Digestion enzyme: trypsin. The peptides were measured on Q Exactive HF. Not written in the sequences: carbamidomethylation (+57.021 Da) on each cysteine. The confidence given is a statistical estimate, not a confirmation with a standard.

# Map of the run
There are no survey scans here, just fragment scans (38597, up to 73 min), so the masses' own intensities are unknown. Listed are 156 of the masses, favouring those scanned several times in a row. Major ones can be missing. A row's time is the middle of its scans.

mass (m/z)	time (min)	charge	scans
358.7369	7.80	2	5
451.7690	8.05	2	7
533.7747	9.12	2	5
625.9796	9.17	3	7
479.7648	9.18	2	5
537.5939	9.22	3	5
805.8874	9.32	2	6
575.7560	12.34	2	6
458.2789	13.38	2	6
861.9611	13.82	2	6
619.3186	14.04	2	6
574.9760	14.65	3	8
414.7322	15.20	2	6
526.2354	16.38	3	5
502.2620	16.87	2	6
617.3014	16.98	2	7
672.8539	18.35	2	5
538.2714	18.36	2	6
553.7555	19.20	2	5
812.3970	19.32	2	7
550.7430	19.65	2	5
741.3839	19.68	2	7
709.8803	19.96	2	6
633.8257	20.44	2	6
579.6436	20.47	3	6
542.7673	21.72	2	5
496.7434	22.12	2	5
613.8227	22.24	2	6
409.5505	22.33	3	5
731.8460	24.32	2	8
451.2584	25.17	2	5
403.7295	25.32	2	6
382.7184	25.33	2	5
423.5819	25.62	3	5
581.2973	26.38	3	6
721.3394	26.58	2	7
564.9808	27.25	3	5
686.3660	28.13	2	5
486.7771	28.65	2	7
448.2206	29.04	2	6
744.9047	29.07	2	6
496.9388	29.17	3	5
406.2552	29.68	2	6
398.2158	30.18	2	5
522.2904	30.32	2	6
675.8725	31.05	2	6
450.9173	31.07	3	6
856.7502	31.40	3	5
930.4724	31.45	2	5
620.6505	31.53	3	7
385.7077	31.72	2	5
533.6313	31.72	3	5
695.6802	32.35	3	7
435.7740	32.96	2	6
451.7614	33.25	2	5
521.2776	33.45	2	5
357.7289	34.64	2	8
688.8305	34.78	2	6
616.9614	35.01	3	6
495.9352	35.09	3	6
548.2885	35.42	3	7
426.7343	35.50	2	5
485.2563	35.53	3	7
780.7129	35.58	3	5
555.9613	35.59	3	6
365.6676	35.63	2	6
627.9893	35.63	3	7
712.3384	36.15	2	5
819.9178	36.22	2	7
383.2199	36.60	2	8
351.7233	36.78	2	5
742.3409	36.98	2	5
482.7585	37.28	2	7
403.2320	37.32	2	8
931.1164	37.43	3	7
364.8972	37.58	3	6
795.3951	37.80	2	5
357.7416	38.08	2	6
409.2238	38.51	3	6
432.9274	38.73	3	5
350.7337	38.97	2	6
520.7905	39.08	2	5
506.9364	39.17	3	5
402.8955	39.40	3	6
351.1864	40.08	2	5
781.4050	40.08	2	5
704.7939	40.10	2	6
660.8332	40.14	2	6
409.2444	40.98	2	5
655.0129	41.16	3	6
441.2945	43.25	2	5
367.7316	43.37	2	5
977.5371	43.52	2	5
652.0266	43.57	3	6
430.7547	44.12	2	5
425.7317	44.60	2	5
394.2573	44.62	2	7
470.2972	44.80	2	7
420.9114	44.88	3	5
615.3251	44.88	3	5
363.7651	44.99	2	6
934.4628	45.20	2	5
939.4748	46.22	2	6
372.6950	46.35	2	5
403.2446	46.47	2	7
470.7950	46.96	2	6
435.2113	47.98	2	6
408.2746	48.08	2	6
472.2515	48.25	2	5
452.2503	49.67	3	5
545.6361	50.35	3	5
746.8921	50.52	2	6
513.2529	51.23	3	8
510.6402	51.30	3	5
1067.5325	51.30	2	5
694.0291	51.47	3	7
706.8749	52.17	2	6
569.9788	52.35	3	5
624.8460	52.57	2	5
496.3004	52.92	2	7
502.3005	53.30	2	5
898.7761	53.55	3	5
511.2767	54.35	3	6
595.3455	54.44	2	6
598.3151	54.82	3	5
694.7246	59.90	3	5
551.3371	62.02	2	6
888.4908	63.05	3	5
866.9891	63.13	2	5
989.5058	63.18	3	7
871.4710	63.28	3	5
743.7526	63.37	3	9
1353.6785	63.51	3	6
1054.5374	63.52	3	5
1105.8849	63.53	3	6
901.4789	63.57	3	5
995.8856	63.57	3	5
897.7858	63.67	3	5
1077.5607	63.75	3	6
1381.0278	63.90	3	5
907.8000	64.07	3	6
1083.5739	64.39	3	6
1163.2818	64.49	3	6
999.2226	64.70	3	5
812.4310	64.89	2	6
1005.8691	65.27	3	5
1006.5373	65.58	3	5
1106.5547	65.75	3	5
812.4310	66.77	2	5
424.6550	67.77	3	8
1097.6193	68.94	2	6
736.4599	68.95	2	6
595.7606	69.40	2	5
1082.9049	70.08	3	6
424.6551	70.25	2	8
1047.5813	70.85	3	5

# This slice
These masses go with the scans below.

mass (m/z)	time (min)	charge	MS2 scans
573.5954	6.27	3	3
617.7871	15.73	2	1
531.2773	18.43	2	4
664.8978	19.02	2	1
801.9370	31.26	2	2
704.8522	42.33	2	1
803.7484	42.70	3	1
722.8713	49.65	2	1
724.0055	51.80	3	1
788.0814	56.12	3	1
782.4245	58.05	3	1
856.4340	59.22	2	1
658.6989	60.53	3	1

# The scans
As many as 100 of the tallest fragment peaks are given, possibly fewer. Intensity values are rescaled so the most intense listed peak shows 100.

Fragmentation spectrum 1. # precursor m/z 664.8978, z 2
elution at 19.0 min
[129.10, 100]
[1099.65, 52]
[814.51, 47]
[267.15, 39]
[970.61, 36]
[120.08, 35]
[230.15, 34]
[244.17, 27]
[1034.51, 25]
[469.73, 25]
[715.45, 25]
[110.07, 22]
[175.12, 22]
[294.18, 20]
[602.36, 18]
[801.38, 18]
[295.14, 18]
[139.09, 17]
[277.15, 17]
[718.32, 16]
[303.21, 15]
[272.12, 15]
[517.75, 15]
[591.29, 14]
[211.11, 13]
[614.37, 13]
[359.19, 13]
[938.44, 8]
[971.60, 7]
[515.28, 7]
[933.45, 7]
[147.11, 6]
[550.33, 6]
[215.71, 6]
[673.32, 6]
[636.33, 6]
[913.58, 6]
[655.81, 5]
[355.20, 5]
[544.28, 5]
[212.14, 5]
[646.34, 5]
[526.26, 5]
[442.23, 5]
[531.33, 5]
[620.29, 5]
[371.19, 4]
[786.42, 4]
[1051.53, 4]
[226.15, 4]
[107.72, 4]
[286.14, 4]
Marked peaks: y(1) +R 175.12 | y(2) +K 303.21 | y(4) +VE 531.33 | y(5) +A 602.36 | y(6) +L 715.45 | y(7) +V 814.51 | y(8) +V 913.58 | y(9) +G 970.61 | y(10) +E 1099.65 | y(10)^2+ 550.33 | y(11)^2+ +K 614.37 | b(2) +TK 230.15 | b(3) +E 359.19 | b(5) +GV 515.28 | b(2)-H2O 212.14 | int EGV 286.14
Leading candidate: TKEGVVLAVEKR
Assignment confidence: confident

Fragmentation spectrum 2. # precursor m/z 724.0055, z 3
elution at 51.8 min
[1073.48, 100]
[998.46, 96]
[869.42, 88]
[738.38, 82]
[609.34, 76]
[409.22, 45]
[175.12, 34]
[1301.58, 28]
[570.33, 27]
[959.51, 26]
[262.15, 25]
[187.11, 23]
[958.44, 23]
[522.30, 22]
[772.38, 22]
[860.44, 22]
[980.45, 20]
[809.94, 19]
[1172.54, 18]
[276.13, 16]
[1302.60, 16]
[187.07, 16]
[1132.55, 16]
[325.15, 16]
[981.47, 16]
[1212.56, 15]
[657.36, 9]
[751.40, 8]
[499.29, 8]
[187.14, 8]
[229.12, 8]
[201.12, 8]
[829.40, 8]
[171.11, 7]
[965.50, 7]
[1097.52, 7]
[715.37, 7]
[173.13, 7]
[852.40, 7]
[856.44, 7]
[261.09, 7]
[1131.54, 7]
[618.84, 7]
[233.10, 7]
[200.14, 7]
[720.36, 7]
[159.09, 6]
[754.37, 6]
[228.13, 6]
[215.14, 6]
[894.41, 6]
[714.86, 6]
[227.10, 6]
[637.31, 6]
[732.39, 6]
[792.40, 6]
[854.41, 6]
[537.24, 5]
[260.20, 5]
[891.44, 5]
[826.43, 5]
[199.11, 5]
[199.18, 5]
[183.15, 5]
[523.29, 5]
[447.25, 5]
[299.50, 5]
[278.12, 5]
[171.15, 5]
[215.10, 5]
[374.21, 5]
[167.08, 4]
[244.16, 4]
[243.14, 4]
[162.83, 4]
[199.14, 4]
Marked peaks: y(1) +R 175.12 | y(2) +S 262.15 | y(3) +F 409.22 | y(4) +L 522.30 | y(5) +S 609.34 | y(6) +E 738.38 | y(7) +M 869.42 | y(8) +E 998.46 | y(9) +V 1097.52 | y(10) +D 1212.56 | b(5) 499.29 | b(6) +A 570.33 | b(7) +S 657.36 | b(8) +D 772.38 | b(9) +G 829.40 | b(10) +E 958.44 | b(11) +D 1073.48 | b(11)^2+ 537.24 | b(12) +V 1172.54 | b(13) +E 1301.58 | y(6)-H2O 720.36 | y(7)-NH3 852.40 | y(8)-H2O 980.45 | b(8)-H2O 754.37 | int SL-CO 173.13 | int DA 187.07 | int DV-CO 187.11 | int SL 201.12 | int DV 215.10 | int LD 229.12
Leading candidate: KLDAAASDGEDVEMESLFSR
Assignment confidence: confident

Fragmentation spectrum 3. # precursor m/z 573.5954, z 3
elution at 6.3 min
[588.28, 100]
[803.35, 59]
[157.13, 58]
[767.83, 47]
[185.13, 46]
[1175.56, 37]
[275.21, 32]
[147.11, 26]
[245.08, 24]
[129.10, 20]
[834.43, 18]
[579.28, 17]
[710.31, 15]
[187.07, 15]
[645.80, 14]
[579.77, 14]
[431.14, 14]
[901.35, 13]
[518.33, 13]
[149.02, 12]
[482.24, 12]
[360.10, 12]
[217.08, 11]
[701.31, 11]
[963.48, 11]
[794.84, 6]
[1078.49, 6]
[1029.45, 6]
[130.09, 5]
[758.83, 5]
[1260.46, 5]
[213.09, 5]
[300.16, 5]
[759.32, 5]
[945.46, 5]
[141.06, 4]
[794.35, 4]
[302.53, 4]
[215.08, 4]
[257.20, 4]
Marked peaks: y(1) +K 147.11 | y(2) +K 275.21 | y(4) +KD 518.33 | y(7) +SND 834.43 | y(8) +E 963.48 | y(8)^2+ 482.24 | y(10) +PD 1175.56 | y(10)^2+ 588.28 | y(11)^2+ +D 645.80 | y(12)^2+ +E 710.31 | y(13)^2+ +D 767.83 | y(14)^2+ +A 803.35 | b(2) +IA 185.13 | b(3) +D 300.16 | y(1)-H2O 129.10 | y(1)-NH3 130.09 | y(2)-H2O 257.20 | y(8)-H2O 945.46 | y(10)-H2O^2+ 579.28 | y(10)-NH3^2+ 579.77 | y(12)-H2O^2+ 701.31 | y(13)-H2O^2+ 758.83 | y(13)-NH3^2+ 759.32 | y(14)-H2O^2+ 794.35 | y(14)-NH3^2+ 794.84 | a(2) 157.13 | int AD 187.07 | int DP 213.09 | int ES 217.08 | int DE 245.08 | int DED 360.10 | int ADED 431.14
Leading candidate: IADEDPDESNDKDKK
Assignment confidence: confident

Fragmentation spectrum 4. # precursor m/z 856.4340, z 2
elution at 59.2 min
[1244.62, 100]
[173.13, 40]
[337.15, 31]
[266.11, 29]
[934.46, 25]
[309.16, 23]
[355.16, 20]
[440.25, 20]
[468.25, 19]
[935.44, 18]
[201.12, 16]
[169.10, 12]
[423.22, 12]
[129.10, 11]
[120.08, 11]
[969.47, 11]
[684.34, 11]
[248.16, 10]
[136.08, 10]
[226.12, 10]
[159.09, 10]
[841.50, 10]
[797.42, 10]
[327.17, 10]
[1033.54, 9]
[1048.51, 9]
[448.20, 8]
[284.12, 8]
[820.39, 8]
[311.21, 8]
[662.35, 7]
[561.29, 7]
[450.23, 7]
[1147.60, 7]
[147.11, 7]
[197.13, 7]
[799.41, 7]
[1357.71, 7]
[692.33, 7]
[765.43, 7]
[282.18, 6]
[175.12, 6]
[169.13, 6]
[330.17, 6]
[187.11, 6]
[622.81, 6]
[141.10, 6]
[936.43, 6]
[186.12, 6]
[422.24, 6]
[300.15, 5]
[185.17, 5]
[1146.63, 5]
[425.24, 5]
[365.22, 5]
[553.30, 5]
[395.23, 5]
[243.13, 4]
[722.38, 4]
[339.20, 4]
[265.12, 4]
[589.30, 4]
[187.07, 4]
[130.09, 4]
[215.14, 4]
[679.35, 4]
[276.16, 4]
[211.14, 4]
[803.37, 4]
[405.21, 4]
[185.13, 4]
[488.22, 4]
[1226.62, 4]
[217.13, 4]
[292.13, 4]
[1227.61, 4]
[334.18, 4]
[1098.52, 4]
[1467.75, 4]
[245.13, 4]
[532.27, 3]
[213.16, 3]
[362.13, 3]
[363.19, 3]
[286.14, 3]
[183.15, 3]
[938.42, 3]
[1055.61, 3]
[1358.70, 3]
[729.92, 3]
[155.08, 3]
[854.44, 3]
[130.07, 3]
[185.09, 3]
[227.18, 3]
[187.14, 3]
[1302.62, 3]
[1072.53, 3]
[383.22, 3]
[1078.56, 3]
Marked peaks: y(1) +K 147.11 | y(4) +EDG 448.20 | y(5) +I 561.29 | y(6) +M 692.33 | y(7) +Q 820.39 | y(9) +LD 1048.51 | y(11) +PV 1244.62 | y(11)^2+ 622.81 | y(12) +L 1357.71 | y(12)^2+ 679.35 | b(2) +EG 187.07 | b(3) +P 284.12 | b(4) +A 355.16 | b(5) +L 468.25 | y(1)-H2O 129.10 | y(1)-NH3 130.09 | y(2)-H2O 186.12 | y(2)-NH3 187.11 | y(7)-NH3 803.37 | y(11)-H2O 1226.62 | y(11)-NH3 1227.61 | b(3)-H2O 266.11 | b(4)-H2O 337.15 | b(5)-H2O 450.23 | a(4) 327.17 | a(5) 440.25 | int GPA 226.12 | int PAL 282.18 | int GPAL 339.20 | int PVLD 425.24 | int LDQM 488.22 | int PVLDQ 553.30 | int PVLDQM 684.34
Leading candidate: EGPALPVLDQMIEDGK
Assignment confidence: confident

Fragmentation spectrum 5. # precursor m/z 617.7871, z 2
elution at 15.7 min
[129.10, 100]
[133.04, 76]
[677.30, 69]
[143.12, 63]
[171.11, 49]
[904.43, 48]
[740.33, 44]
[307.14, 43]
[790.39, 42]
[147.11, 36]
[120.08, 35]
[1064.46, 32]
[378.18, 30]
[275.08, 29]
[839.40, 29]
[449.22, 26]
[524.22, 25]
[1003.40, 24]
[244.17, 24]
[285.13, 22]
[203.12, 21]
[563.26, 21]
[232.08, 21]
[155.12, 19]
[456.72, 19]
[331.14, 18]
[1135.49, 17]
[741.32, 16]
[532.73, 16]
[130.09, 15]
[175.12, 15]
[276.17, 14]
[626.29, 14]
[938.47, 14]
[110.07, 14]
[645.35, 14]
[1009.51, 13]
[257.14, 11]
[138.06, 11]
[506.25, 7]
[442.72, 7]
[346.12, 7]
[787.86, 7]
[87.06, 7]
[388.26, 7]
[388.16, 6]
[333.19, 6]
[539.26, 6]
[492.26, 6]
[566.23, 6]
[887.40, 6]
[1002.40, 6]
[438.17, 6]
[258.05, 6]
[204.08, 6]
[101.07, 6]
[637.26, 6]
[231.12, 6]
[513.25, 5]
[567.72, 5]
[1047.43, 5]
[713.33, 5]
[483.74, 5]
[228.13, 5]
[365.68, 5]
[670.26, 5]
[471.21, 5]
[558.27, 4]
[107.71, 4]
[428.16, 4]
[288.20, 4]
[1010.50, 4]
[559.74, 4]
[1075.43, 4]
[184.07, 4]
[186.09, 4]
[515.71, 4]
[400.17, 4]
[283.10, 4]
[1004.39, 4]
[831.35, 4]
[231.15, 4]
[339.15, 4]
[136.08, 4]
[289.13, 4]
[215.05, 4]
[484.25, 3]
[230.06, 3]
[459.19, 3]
Marked peaks: y(1) +K 147.11 | y(2) +C 307.14 | y(3) +A 378.18 | y(4) +A 449.22 | y(5) +N 563.26 | y(6) +N 677.30 | y(7) +L 790.39 | y(8) +N 904.43 | y(9) +C 1064.46 | y(9)^2+ 532.73 | y(10) +A 1135.49 | b(2) +VA 171.11 | b(3) +C 331.14 | b(5) +NL 558.27 | y(1)-H2O 129.10 | y(1)-NH3 130.09 | y(2)-H2O 289.13 | y(8)-NH3 887.40 | y(9)-NH3 1047.43 | y(9)-NH3^2+ 524.22 | y(10)-NH3^2+ 559.74 | b(4)-NH3 428.16 | a(2) 143.12 | int NA 186.09 | int AC-CO 204.08 | int NL 228.13 | int AC 232.08 | int CN 275.08 | int ACN 346.12 | int CNL 388.16 | immonium N 87.06 | immonium C(cam) 133.04
Leading candidate: VACNLNNAACK
Assignment confidence: confident

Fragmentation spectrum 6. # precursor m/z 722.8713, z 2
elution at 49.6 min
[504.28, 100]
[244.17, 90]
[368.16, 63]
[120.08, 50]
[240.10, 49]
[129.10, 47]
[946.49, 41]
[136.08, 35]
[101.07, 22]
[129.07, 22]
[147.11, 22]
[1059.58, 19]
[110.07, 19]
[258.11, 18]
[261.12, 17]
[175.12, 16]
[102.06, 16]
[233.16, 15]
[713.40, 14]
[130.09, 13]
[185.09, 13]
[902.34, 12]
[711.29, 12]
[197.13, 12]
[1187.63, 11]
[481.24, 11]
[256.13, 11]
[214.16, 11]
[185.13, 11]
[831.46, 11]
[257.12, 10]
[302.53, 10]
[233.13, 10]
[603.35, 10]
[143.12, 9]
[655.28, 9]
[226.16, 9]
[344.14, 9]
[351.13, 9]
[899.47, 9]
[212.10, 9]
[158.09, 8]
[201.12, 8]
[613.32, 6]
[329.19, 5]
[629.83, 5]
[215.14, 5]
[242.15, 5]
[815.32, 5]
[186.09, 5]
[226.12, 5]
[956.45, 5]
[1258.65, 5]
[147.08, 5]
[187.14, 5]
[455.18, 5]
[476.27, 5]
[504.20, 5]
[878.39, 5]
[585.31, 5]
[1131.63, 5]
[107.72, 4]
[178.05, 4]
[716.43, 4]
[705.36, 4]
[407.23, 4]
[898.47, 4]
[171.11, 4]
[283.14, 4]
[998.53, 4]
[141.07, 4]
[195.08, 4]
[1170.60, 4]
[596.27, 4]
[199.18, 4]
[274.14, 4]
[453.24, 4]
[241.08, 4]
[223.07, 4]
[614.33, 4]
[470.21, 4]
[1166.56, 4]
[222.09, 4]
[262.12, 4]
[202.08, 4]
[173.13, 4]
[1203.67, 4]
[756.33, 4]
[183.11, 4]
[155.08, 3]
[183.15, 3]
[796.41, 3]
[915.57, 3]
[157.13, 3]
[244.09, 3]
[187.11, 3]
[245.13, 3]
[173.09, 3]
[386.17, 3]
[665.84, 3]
Marked peaks: y(1) +K 147.11 | y(2) +P 244.17 | y(3) +Y 407.23 | y(4) +P 504.28 | y(5) +V 603.35 | y(6) +L 716.43 | y(7) +D 831.46 | y(8) +D 946.49 | y(9) +I 1059.58 | y(10) +Q 1187.63 | b(2) +EQ 258.11 | b(3) +Q 386.17 | y(1)-H2O 129.10 | y(1)-NH3 130.09 | y(2)-H2O 226.16 | y(10)-NH3 1170.60 | y(10)-H2O^2+ 585.31 | b(2)-H2O 240.10 | b(2)-NH3 241.08 | b(3)-H2O 368.16 | b(4)-H2O 481.24 | b(5)-H2O 596.27 | b(6)-H2O 711.29 | a(1) 102.06 | int VP 197.13 | int QI-CO 214.16 | int PY-CO 233.13 | int QI 242.15 | int QQ 257.12 | int PY 261.12 | int IDD 344.14 | immonium Q 101.07 | immonium Y 136.08
Leading candidate: EQQIDDLVPYPK
Assignment confidence: confident

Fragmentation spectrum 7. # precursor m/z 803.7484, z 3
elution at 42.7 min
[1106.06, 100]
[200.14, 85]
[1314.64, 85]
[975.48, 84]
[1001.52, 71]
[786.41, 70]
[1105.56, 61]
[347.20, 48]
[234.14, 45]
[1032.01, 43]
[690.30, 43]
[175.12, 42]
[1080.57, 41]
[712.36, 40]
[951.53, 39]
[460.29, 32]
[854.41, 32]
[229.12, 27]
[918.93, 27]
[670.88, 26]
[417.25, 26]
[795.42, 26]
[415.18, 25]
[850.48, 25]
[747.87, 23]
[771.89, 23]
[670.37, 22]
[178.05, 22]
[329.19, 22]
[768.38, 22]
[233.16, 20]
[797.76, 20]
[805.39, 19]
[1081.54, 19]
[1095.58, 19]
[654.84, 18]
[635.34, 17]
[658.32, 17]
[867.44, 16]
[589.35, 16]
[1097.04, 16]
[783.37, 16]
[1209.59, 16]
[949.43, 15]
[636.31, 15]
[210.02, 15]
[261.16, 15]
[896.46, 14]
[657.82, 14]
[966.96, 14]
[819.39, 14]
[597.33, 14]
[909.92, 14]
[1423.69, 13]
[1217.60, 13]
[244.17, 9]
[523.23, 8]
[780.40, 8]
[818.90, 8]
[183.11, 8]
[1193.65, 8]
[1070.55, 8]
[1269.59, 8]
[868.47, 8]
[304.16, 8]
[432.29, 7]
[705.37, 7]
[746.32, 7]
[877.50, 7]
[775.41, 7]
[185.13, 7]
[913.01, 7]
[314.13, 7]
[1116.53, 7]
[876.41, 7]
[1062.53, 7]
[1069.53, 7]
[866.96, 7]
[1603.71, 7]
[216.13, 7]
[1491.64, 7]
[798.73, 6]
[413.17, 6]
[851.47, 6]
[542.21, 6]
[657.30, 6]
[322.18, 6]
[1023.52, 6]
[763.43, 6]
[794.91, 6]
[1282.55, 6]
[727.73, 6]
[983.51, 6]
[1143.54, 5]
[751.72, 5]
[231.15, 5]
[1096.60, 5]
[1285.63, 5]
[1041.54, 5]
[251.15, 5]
Marked peaks: y(2) +SK 234.14 | y(5) +EIL 589.35 | y(7) +AD 775.41 | y(9) +PE 1001.52 | y(10) +D 1116.53 | y(11) +T 1217.60 | y(12) +P 1314.64 | y(12)^2+ 657.82 | y(14)^2+ +NH 783.37 | y(15)^2+ +A 818.90 | y(16)^2+ +A 854.41 | y(17)^2+ +E 918.93 | y(20)^2+ +FII 1105.56 | b(2) +AK 200.14 | b(3) +F 347.20 | b(4) +I 460.29 | b(10) 1095.58 | b(18)^2+ 975.48 | b(19)^2+ +I 1032.01 | y(2)-H2O 216.13 | y(9)-H2O 983.51 | y(17)-H2O^2+ 909.92 | y(19)-NH3^2+ 1023.52 | y(20)-NH3^2+ 1097.04 | b(2)-NH3 183.11 | b(3)-H2O 329.19 | b(18)-NH3^2+ 966.96 | a(4) 432.29 | p-H2O^3+ 797.76 | int FI-CO 233.16 | int FI 261.16 | int PTD 314.13 | int DPEA 413.17 | int PEADE 542.21 | y(12)^2+ M+1 658.32 | y(20)^2+ M+1 1106.06
Leading candidate: AKFIIEAANHPTDPEADEILSK
Assignment confidence: confident

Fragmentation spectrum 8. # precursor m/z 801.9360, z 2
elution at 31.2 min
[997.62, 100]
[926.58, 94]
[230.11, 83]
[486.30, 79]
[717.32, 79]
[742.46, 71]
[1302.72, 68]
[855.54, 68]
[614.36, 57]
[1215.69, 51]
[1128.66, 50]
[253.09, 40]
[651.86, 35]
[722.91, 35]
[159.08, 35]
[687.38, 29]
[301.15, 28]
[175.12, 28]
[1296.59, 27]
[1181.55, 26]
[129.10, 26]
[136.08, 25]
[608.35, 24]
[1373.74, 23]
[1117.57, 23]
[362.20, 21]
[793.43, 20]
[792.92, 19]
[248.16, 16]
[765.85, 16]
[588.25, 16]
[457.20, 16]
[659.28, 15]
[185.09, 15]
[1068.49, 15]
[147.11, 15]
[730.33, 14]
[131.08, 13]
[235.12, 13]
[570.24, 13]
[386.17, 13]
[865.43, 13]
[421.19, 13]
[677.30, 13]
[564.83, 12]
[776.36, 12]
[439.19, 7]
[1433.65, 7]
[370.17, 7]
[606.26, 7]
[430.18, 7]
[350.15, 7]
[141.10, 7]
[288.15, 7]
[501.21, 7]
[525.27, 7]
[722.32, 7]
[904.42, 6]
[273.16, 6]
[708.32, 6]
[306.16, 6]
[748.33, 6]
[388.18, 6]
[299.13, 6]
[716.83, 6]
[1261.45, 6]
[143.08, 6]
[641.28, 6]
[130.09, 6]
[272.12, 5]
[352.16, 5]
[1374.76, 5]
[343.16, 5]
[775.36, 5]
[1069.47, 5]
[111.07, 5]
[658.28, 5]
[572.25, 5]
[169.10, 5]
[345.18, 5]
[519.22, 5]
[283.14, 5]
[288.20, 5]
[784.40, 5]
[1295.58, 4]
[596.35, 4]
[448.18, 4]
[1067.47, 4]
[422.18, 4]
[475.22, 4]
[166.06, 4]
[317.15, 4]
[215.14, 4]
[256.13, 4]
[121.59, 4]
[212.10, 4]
Marked peaks: y(1) +R 175.12 | y(2) +I 288.20 | y(4) +PT 486.30 | y(5) +Q 614.36 | y(6) +K 742.46 | y(7) +L 855.54 | y(8) +A 926.58 | y(9) +A 997.62 | y(10) +M 1128.66 | y(10)^2+ 564.83 | y(11) +S 1215.69 | y(11)^2+ 608.35 | y(12) +S 1302.72 | y(12)^2+ 651.86 | y(13)^2+ +A 687.38 | y(14)^2+ +A 722.91 | b(2) +SA 159.08 | b(3) +A 230.11 | b(4) +A 301.15 | b(5) +S 388.18 | b(6) +S 475.22 | b(7) +M 606.26 | b(8) +A 677.30 | b(9) +A 748.33 | b(12) +LKQ 1117.57 | y(5)-H2O 596.35 | b(3)-H2O 212.10 | b(4)-H2O 283.14 | b(5)-H2O 370.17 | b(6)-H2O 457.20 | b(7)-H2O 588.25 | b(8)-H2O 659.28 | a(2) 131.08 | a(4) 273.16 | p-NH3^2+ 793.43 | int AA 143.08 | int TI 215.14 | int AASS 317.15
Leading candidate: SAAASSMAALKQPTIR
Assignment confidence: confident

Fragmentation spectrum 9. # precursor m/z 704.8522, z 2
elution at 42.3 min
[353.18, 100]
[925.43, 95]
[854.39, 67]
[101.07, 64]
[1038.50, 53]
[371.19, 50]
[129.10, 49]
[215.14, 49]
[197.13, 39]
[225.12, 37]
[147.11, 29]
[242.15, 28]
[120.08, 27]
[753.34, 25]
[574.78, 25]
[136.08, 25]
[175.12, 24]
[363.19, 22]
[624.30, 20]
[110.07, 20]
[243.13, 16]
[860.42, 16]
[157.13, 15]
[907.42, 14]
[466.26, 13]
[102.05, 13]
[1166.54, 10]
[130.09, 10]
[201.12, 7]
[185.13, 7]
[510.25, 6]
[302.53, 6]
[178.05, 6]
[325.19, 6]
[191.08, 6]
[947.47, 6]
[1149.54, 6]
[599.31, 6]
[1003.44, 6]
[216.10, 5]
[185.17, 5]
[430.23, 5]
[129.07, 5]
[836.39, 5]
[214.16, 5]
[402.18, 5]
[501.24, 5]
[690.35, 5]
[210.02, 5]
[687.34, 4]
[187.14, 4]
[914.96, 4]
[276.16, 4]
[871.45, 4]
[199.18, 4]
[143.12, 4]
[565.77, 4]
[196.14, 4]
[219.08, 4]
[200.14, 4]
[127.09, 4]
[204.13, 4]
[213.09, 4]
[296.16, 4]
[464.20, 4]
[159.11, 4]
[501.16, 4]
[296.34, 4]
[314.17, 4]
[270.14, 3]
Marked peaks: none made
Leading candidate: no confident match

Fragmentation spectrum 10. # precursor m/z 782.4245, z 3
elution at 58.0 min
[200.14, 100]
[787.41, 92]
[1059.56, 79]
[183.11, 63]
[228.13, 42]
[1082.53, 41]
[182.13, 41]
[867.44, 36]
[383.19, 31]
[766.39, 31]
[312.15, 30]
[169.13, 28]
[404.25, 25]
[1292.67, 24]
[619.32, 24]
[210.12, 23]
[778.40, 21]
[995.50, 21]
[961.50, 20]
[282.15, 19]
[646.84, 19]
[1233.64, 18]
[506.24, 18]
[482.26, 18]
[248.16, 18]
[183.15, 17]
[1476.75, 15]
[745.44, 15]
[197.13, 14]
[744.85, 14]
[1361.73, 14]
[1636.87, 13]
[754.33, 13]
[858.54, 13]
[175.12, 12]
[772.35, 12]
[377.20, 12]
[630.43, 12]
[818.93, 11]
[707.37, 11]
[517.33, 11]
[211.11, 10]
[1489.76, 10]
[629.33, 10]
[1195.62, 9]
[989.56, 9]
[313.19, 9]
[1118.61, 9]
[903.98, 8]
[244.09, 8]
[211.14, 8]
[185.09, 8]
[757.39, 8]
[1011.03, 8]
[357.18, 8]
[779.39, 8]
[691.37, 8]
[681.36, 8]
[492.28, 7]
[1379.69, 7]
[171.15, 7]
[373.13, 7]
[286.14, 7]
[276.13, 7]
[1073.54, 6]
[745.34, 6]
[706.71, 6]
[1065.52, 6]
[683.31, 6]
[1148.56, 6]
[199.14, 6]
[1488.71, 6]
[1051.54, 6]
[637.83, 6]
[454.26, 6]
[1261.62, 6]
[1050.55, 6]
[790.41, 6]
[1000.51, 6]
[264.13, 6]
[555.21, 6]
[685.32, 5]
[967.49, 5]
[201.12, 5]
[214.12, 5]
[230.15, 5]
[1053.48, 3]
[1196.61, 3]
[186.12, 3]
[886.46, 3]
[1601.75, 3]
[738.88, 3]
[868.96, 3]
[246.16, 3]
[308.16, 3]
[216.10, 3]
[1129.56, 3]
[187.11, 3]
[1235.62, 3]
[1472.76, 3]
Marked peaks: y(2) +TK 248.16 | y(4) +GV 404.25 | y(5) +I 517.33 | y(7) +DI 745.44 | y(8) +I 858.54 | y(9) +M 989.56 | y(10) +E 1118.61 | y(11) +D 1233.64 | y(12) +K 1361.73 | y(12)^2+ 681.36 | y(14) +FQ 1636.87 | y(14)^2+ 818.93 | y(16)^2+ +AV 903.98 | y(17)^2+ +D 961.50 | y(18)^2+ +V 1011.03 | y(19)^2+ +P 1059.56 | b(2) +QV 228.13 | y(2)-H2O 230.15 | y(13)-NH3 1472.76 | y(19)-H2O^2+ 1050.55 | b(2)-H2O 210.12 | b(2)-NH3 211.11 | b(3)-NH3 308.16 | b(7)-H2O 691.37 | b(9)-NH3 967.49 | a(2) 200.14 | int VDA 286.14 | int PVD 312.15 | int PVDA 383.19 | int PVDAV 482.26 | int PVDAVF 629.33
Leading candidate: QVPVDAVFQKDEMIDIIGVTK
Assignment confidence: fairly confident

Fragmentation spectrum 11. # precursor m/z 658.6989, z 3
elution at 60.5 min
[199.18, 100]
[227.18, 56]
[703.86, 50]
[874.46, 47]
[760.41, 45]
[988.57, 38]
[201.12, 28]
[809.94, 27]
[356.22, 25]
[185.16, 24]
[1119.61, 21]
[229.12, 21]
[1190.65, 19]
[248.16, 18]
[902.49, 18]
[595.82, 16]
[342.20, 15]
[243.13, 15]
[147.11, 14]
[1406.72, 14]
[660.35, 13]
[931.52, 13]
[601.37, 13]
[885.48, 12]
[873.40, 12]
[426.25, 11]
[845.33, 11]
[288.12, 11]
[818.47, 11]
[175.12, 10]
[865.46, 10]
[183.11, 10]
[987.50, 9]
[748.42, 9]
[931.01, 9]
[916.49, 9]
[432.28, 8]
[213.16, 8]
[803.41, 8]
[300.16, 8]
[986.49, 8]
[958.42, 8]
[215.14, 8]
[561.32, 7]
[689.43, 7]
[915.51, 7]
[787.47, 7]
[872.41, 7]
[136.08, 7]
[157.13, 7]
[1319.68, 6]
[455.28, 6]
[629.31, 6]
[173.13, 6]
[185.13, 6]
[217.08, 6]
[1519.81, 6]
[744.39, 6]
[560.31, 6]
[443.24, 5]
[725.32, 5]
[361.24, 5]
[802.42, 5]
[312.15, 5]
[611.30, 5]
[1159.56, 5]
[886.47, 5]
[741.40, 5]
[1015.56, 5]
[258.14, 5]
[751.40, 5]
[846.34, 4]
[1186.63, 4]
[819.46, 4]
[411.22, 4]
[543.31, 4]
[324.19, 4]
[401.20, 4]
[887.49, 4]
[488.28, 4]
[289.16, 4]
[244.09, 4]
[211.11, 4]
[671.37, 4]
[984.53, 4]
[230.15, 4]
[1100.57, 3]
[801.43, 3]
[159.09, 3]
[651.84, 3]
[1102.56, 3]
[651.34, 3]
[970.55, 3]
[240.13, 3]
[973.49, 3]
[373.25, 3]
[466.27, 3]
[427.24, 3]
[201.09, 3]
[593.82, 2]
Marked peaks: y(1) +K 147.11 | y(2) +T 248.16 | y(3) +L 361.24 | y(4) +A 432.28 | y(5) +E 561.32 | y(7) +EK 818.47 | y(8)^2+ +L 466.27 | y(9) +G 988.57 | y(10) +M 1119.61 | y(10)^2+ 560.31 | y(11) +A 1190.65 | y(11)^2+ 595.82 | y(12) +E 1319.68 | y(12)^2+ 660.35 | y(13) +S 1406.72 | y(13)^2+ 703.86 | y(14) +L 1519.81 | y(14)^2+ 760.41 | y(15)^2+ +V 809.94 | y(16)^2+ +E 874.46 | y(17)^2+ +L 931.01 | b(2) +LL 227.18 | b(3) +E 356.22 | b(4) +V 455.28 | y(2)-H2O 230.15 | y(9)-H2O 970.55 | y(12)-H2O^2+ 651.34 | y(12)-NH3^2+ 651.84 | y(14)-H2O^2+ 751.40 | y(16)-H2O^2+ 865.46 | a(2) 199.18 | int AL-CO 157.13 | int LS-CO 173.13 | int LS-H2O 183.11 | int AL 185.13 | int VL-CO 185.16 | int EA 201.09 | int LS 201.12 | int EV-H2O 211.11 | int VL 213.16 | int LT 215.14 | int SE 217.08 | int EV 229.12 | int EK-H2O 240.13 | int LE 243.13 | int EK 258.14 | int SEA 288.12 | int GLE 300.16 | int LEV-H2O 324.19 | int LEV 342.20 | int LSEA 401.20
Leading candidate: LLEVLSEAMGLEKEALTK
Assignment confidence: confident

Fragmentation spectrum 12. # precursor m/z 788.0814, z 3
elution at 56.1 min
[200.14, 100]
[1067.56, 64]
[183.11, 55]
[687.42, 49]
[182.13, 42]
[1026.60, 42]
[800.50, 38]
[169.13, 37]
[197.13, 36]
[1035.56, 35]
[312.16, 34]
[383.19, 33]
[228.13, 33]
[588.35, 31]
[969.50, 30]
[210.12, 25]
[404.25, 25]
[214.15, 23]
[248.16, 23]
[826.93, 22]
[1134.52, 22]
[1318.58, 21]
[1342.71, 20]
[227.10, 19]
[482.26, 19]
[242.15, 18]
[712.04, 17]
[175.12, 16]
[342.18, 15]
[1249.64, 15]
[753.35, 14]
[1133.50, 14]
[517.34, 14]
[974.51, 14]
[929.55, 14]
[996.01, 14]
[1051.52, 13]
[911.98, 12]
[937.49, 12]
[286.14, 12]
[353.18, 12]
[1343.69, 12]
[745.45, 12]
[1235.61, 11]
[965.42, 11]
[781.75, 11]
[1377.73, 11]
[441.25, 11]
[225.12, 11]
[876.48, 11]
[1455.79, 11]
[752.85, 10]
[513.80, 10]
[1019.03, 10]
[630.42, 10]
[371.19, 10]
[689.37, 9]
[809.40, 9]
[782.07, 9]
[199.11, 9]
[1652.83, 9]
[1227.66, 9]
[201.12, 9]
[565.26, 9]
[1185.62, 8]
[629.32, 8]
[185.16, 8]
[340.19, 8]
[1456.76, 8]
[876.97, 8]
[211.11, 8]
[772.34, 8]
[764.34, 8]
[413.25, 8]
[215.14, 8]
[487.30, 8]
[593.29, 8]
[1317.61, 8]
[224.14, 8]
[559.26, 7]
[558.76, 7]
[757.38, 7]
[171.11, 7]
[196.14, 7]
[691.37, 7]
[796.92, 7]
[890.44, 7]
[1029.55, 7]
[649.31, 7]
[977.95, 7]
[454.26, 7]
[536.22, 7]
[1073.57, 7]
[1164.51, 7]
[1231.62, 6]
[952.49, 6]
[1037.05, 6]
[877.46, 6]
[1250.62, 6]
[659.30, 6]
Marked peaks: y(2) +TK 248.16 | y(4) +GV 404.25 | y(5) +I 517.34 | y(6) +I 630.42 | y(7) +D 745.45 | y(11) 1249.64 | y(12) +K 1377.73 | y(12)^2+ 689.37 | y(14)^2+ +FQ 826.93 | y(15)^2+ +V 876.48 | y(16)^2+ +A 911.98 | y(17)^2+ +D 969.50 | y(18)^2+ +V 1019.03 | y(19)^2+ +P 1067.56 | y(19)^3+ 712.04 | b(2) +QV 228.13 | y(11)-H2O 1231.62 | y(19)-CH4SO^2+ 1035.56 | b(2)-H2O 210.12 | b(2)-NH3 211.11 | b(6)-NH3 593.29 | b(7)-H2O 691.37 | a(2) 200.14 | p-H2O^3+ 781.75 | p-NH3^3+ 782.07 | int VDA 286.14 | int PVD 312.16 | int PVDA 383.19 | int PVDAV 482.26
Leading candidate: QVPVDAVFQKDEM(+15.99)IDIIGVTK at M+1
Assignment confidence: fairly confident

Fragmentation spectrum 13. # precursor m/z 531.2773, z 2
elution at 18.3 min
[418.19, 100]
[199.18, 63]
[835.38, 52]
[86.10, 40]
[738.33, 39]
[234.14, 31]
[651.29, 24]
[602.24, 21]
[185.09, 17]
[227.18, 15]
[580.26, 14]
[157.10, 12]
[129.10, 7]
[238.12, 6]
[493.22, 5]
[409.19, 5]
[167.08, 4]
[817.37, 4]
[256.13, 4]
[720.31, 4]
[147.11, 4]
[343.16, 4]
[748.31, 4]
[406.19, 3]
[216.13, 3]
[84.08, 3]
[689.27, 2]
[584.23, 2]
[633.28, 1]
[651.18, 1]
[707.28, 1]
Marked peaks: y(1) +K 147.11 | y(2) +S 234.14 | y(4) +GD 406.19 | y(5) +S 493.22 | y(6) +S 580.26 | y(7) +A 651.29 | y(8) +S 738.33 | y(9) +P 835.38 | y(9)^2+ 418.19 | b(2) +LI 227.18 | y(1)-H2O 129.10 | y(2)-H2O 216.13 | y(7)-H2O 633.28 | y(8)-H2O 720.31 | y(9)-H2O 817.37 | y(9)-H2O^2+ 409.19 | a(2) 199.18 | int PS-CO 157.10 | int PS-H2O 167.08 | int PS 185.09 | int PSA-H2O 238.12 | int PSA 256.13 | int PSAS 343.16 | immonium K-NH3 84.08 | immonium L/I 86.10
Leading candidate: LIPSASSGDSK
Assignment confidence: confident

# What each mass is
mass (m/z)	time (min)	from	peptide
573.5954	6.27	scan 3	IADEDPDESNDKDKK
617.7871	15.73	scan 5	VACNLNNAACK
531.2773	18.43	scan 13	LIPSASSGDSK
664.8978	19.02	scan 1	TKEGVVLAVEKR
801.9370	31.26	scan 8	SAAASSMAALKQPTIR
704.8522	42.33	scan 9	not assigned
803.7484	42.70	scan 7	AKFIIEAANHPTDPEADEILSK
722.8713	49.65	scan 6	EQQIDDLVPYPK
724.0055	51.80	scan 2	KLDAAASDGEDVEMESLFSR
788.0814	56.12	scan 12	QVPVDAVFQKDEM(+15.99)IDIIGVTK at M+1
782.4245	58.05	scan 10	QVPVDAVFQKDEMIDIIGVTK
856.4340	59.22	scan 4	EGPALPVLDQMIEDGK
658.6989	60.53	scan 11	LLEVLSEAMGLEKEALTK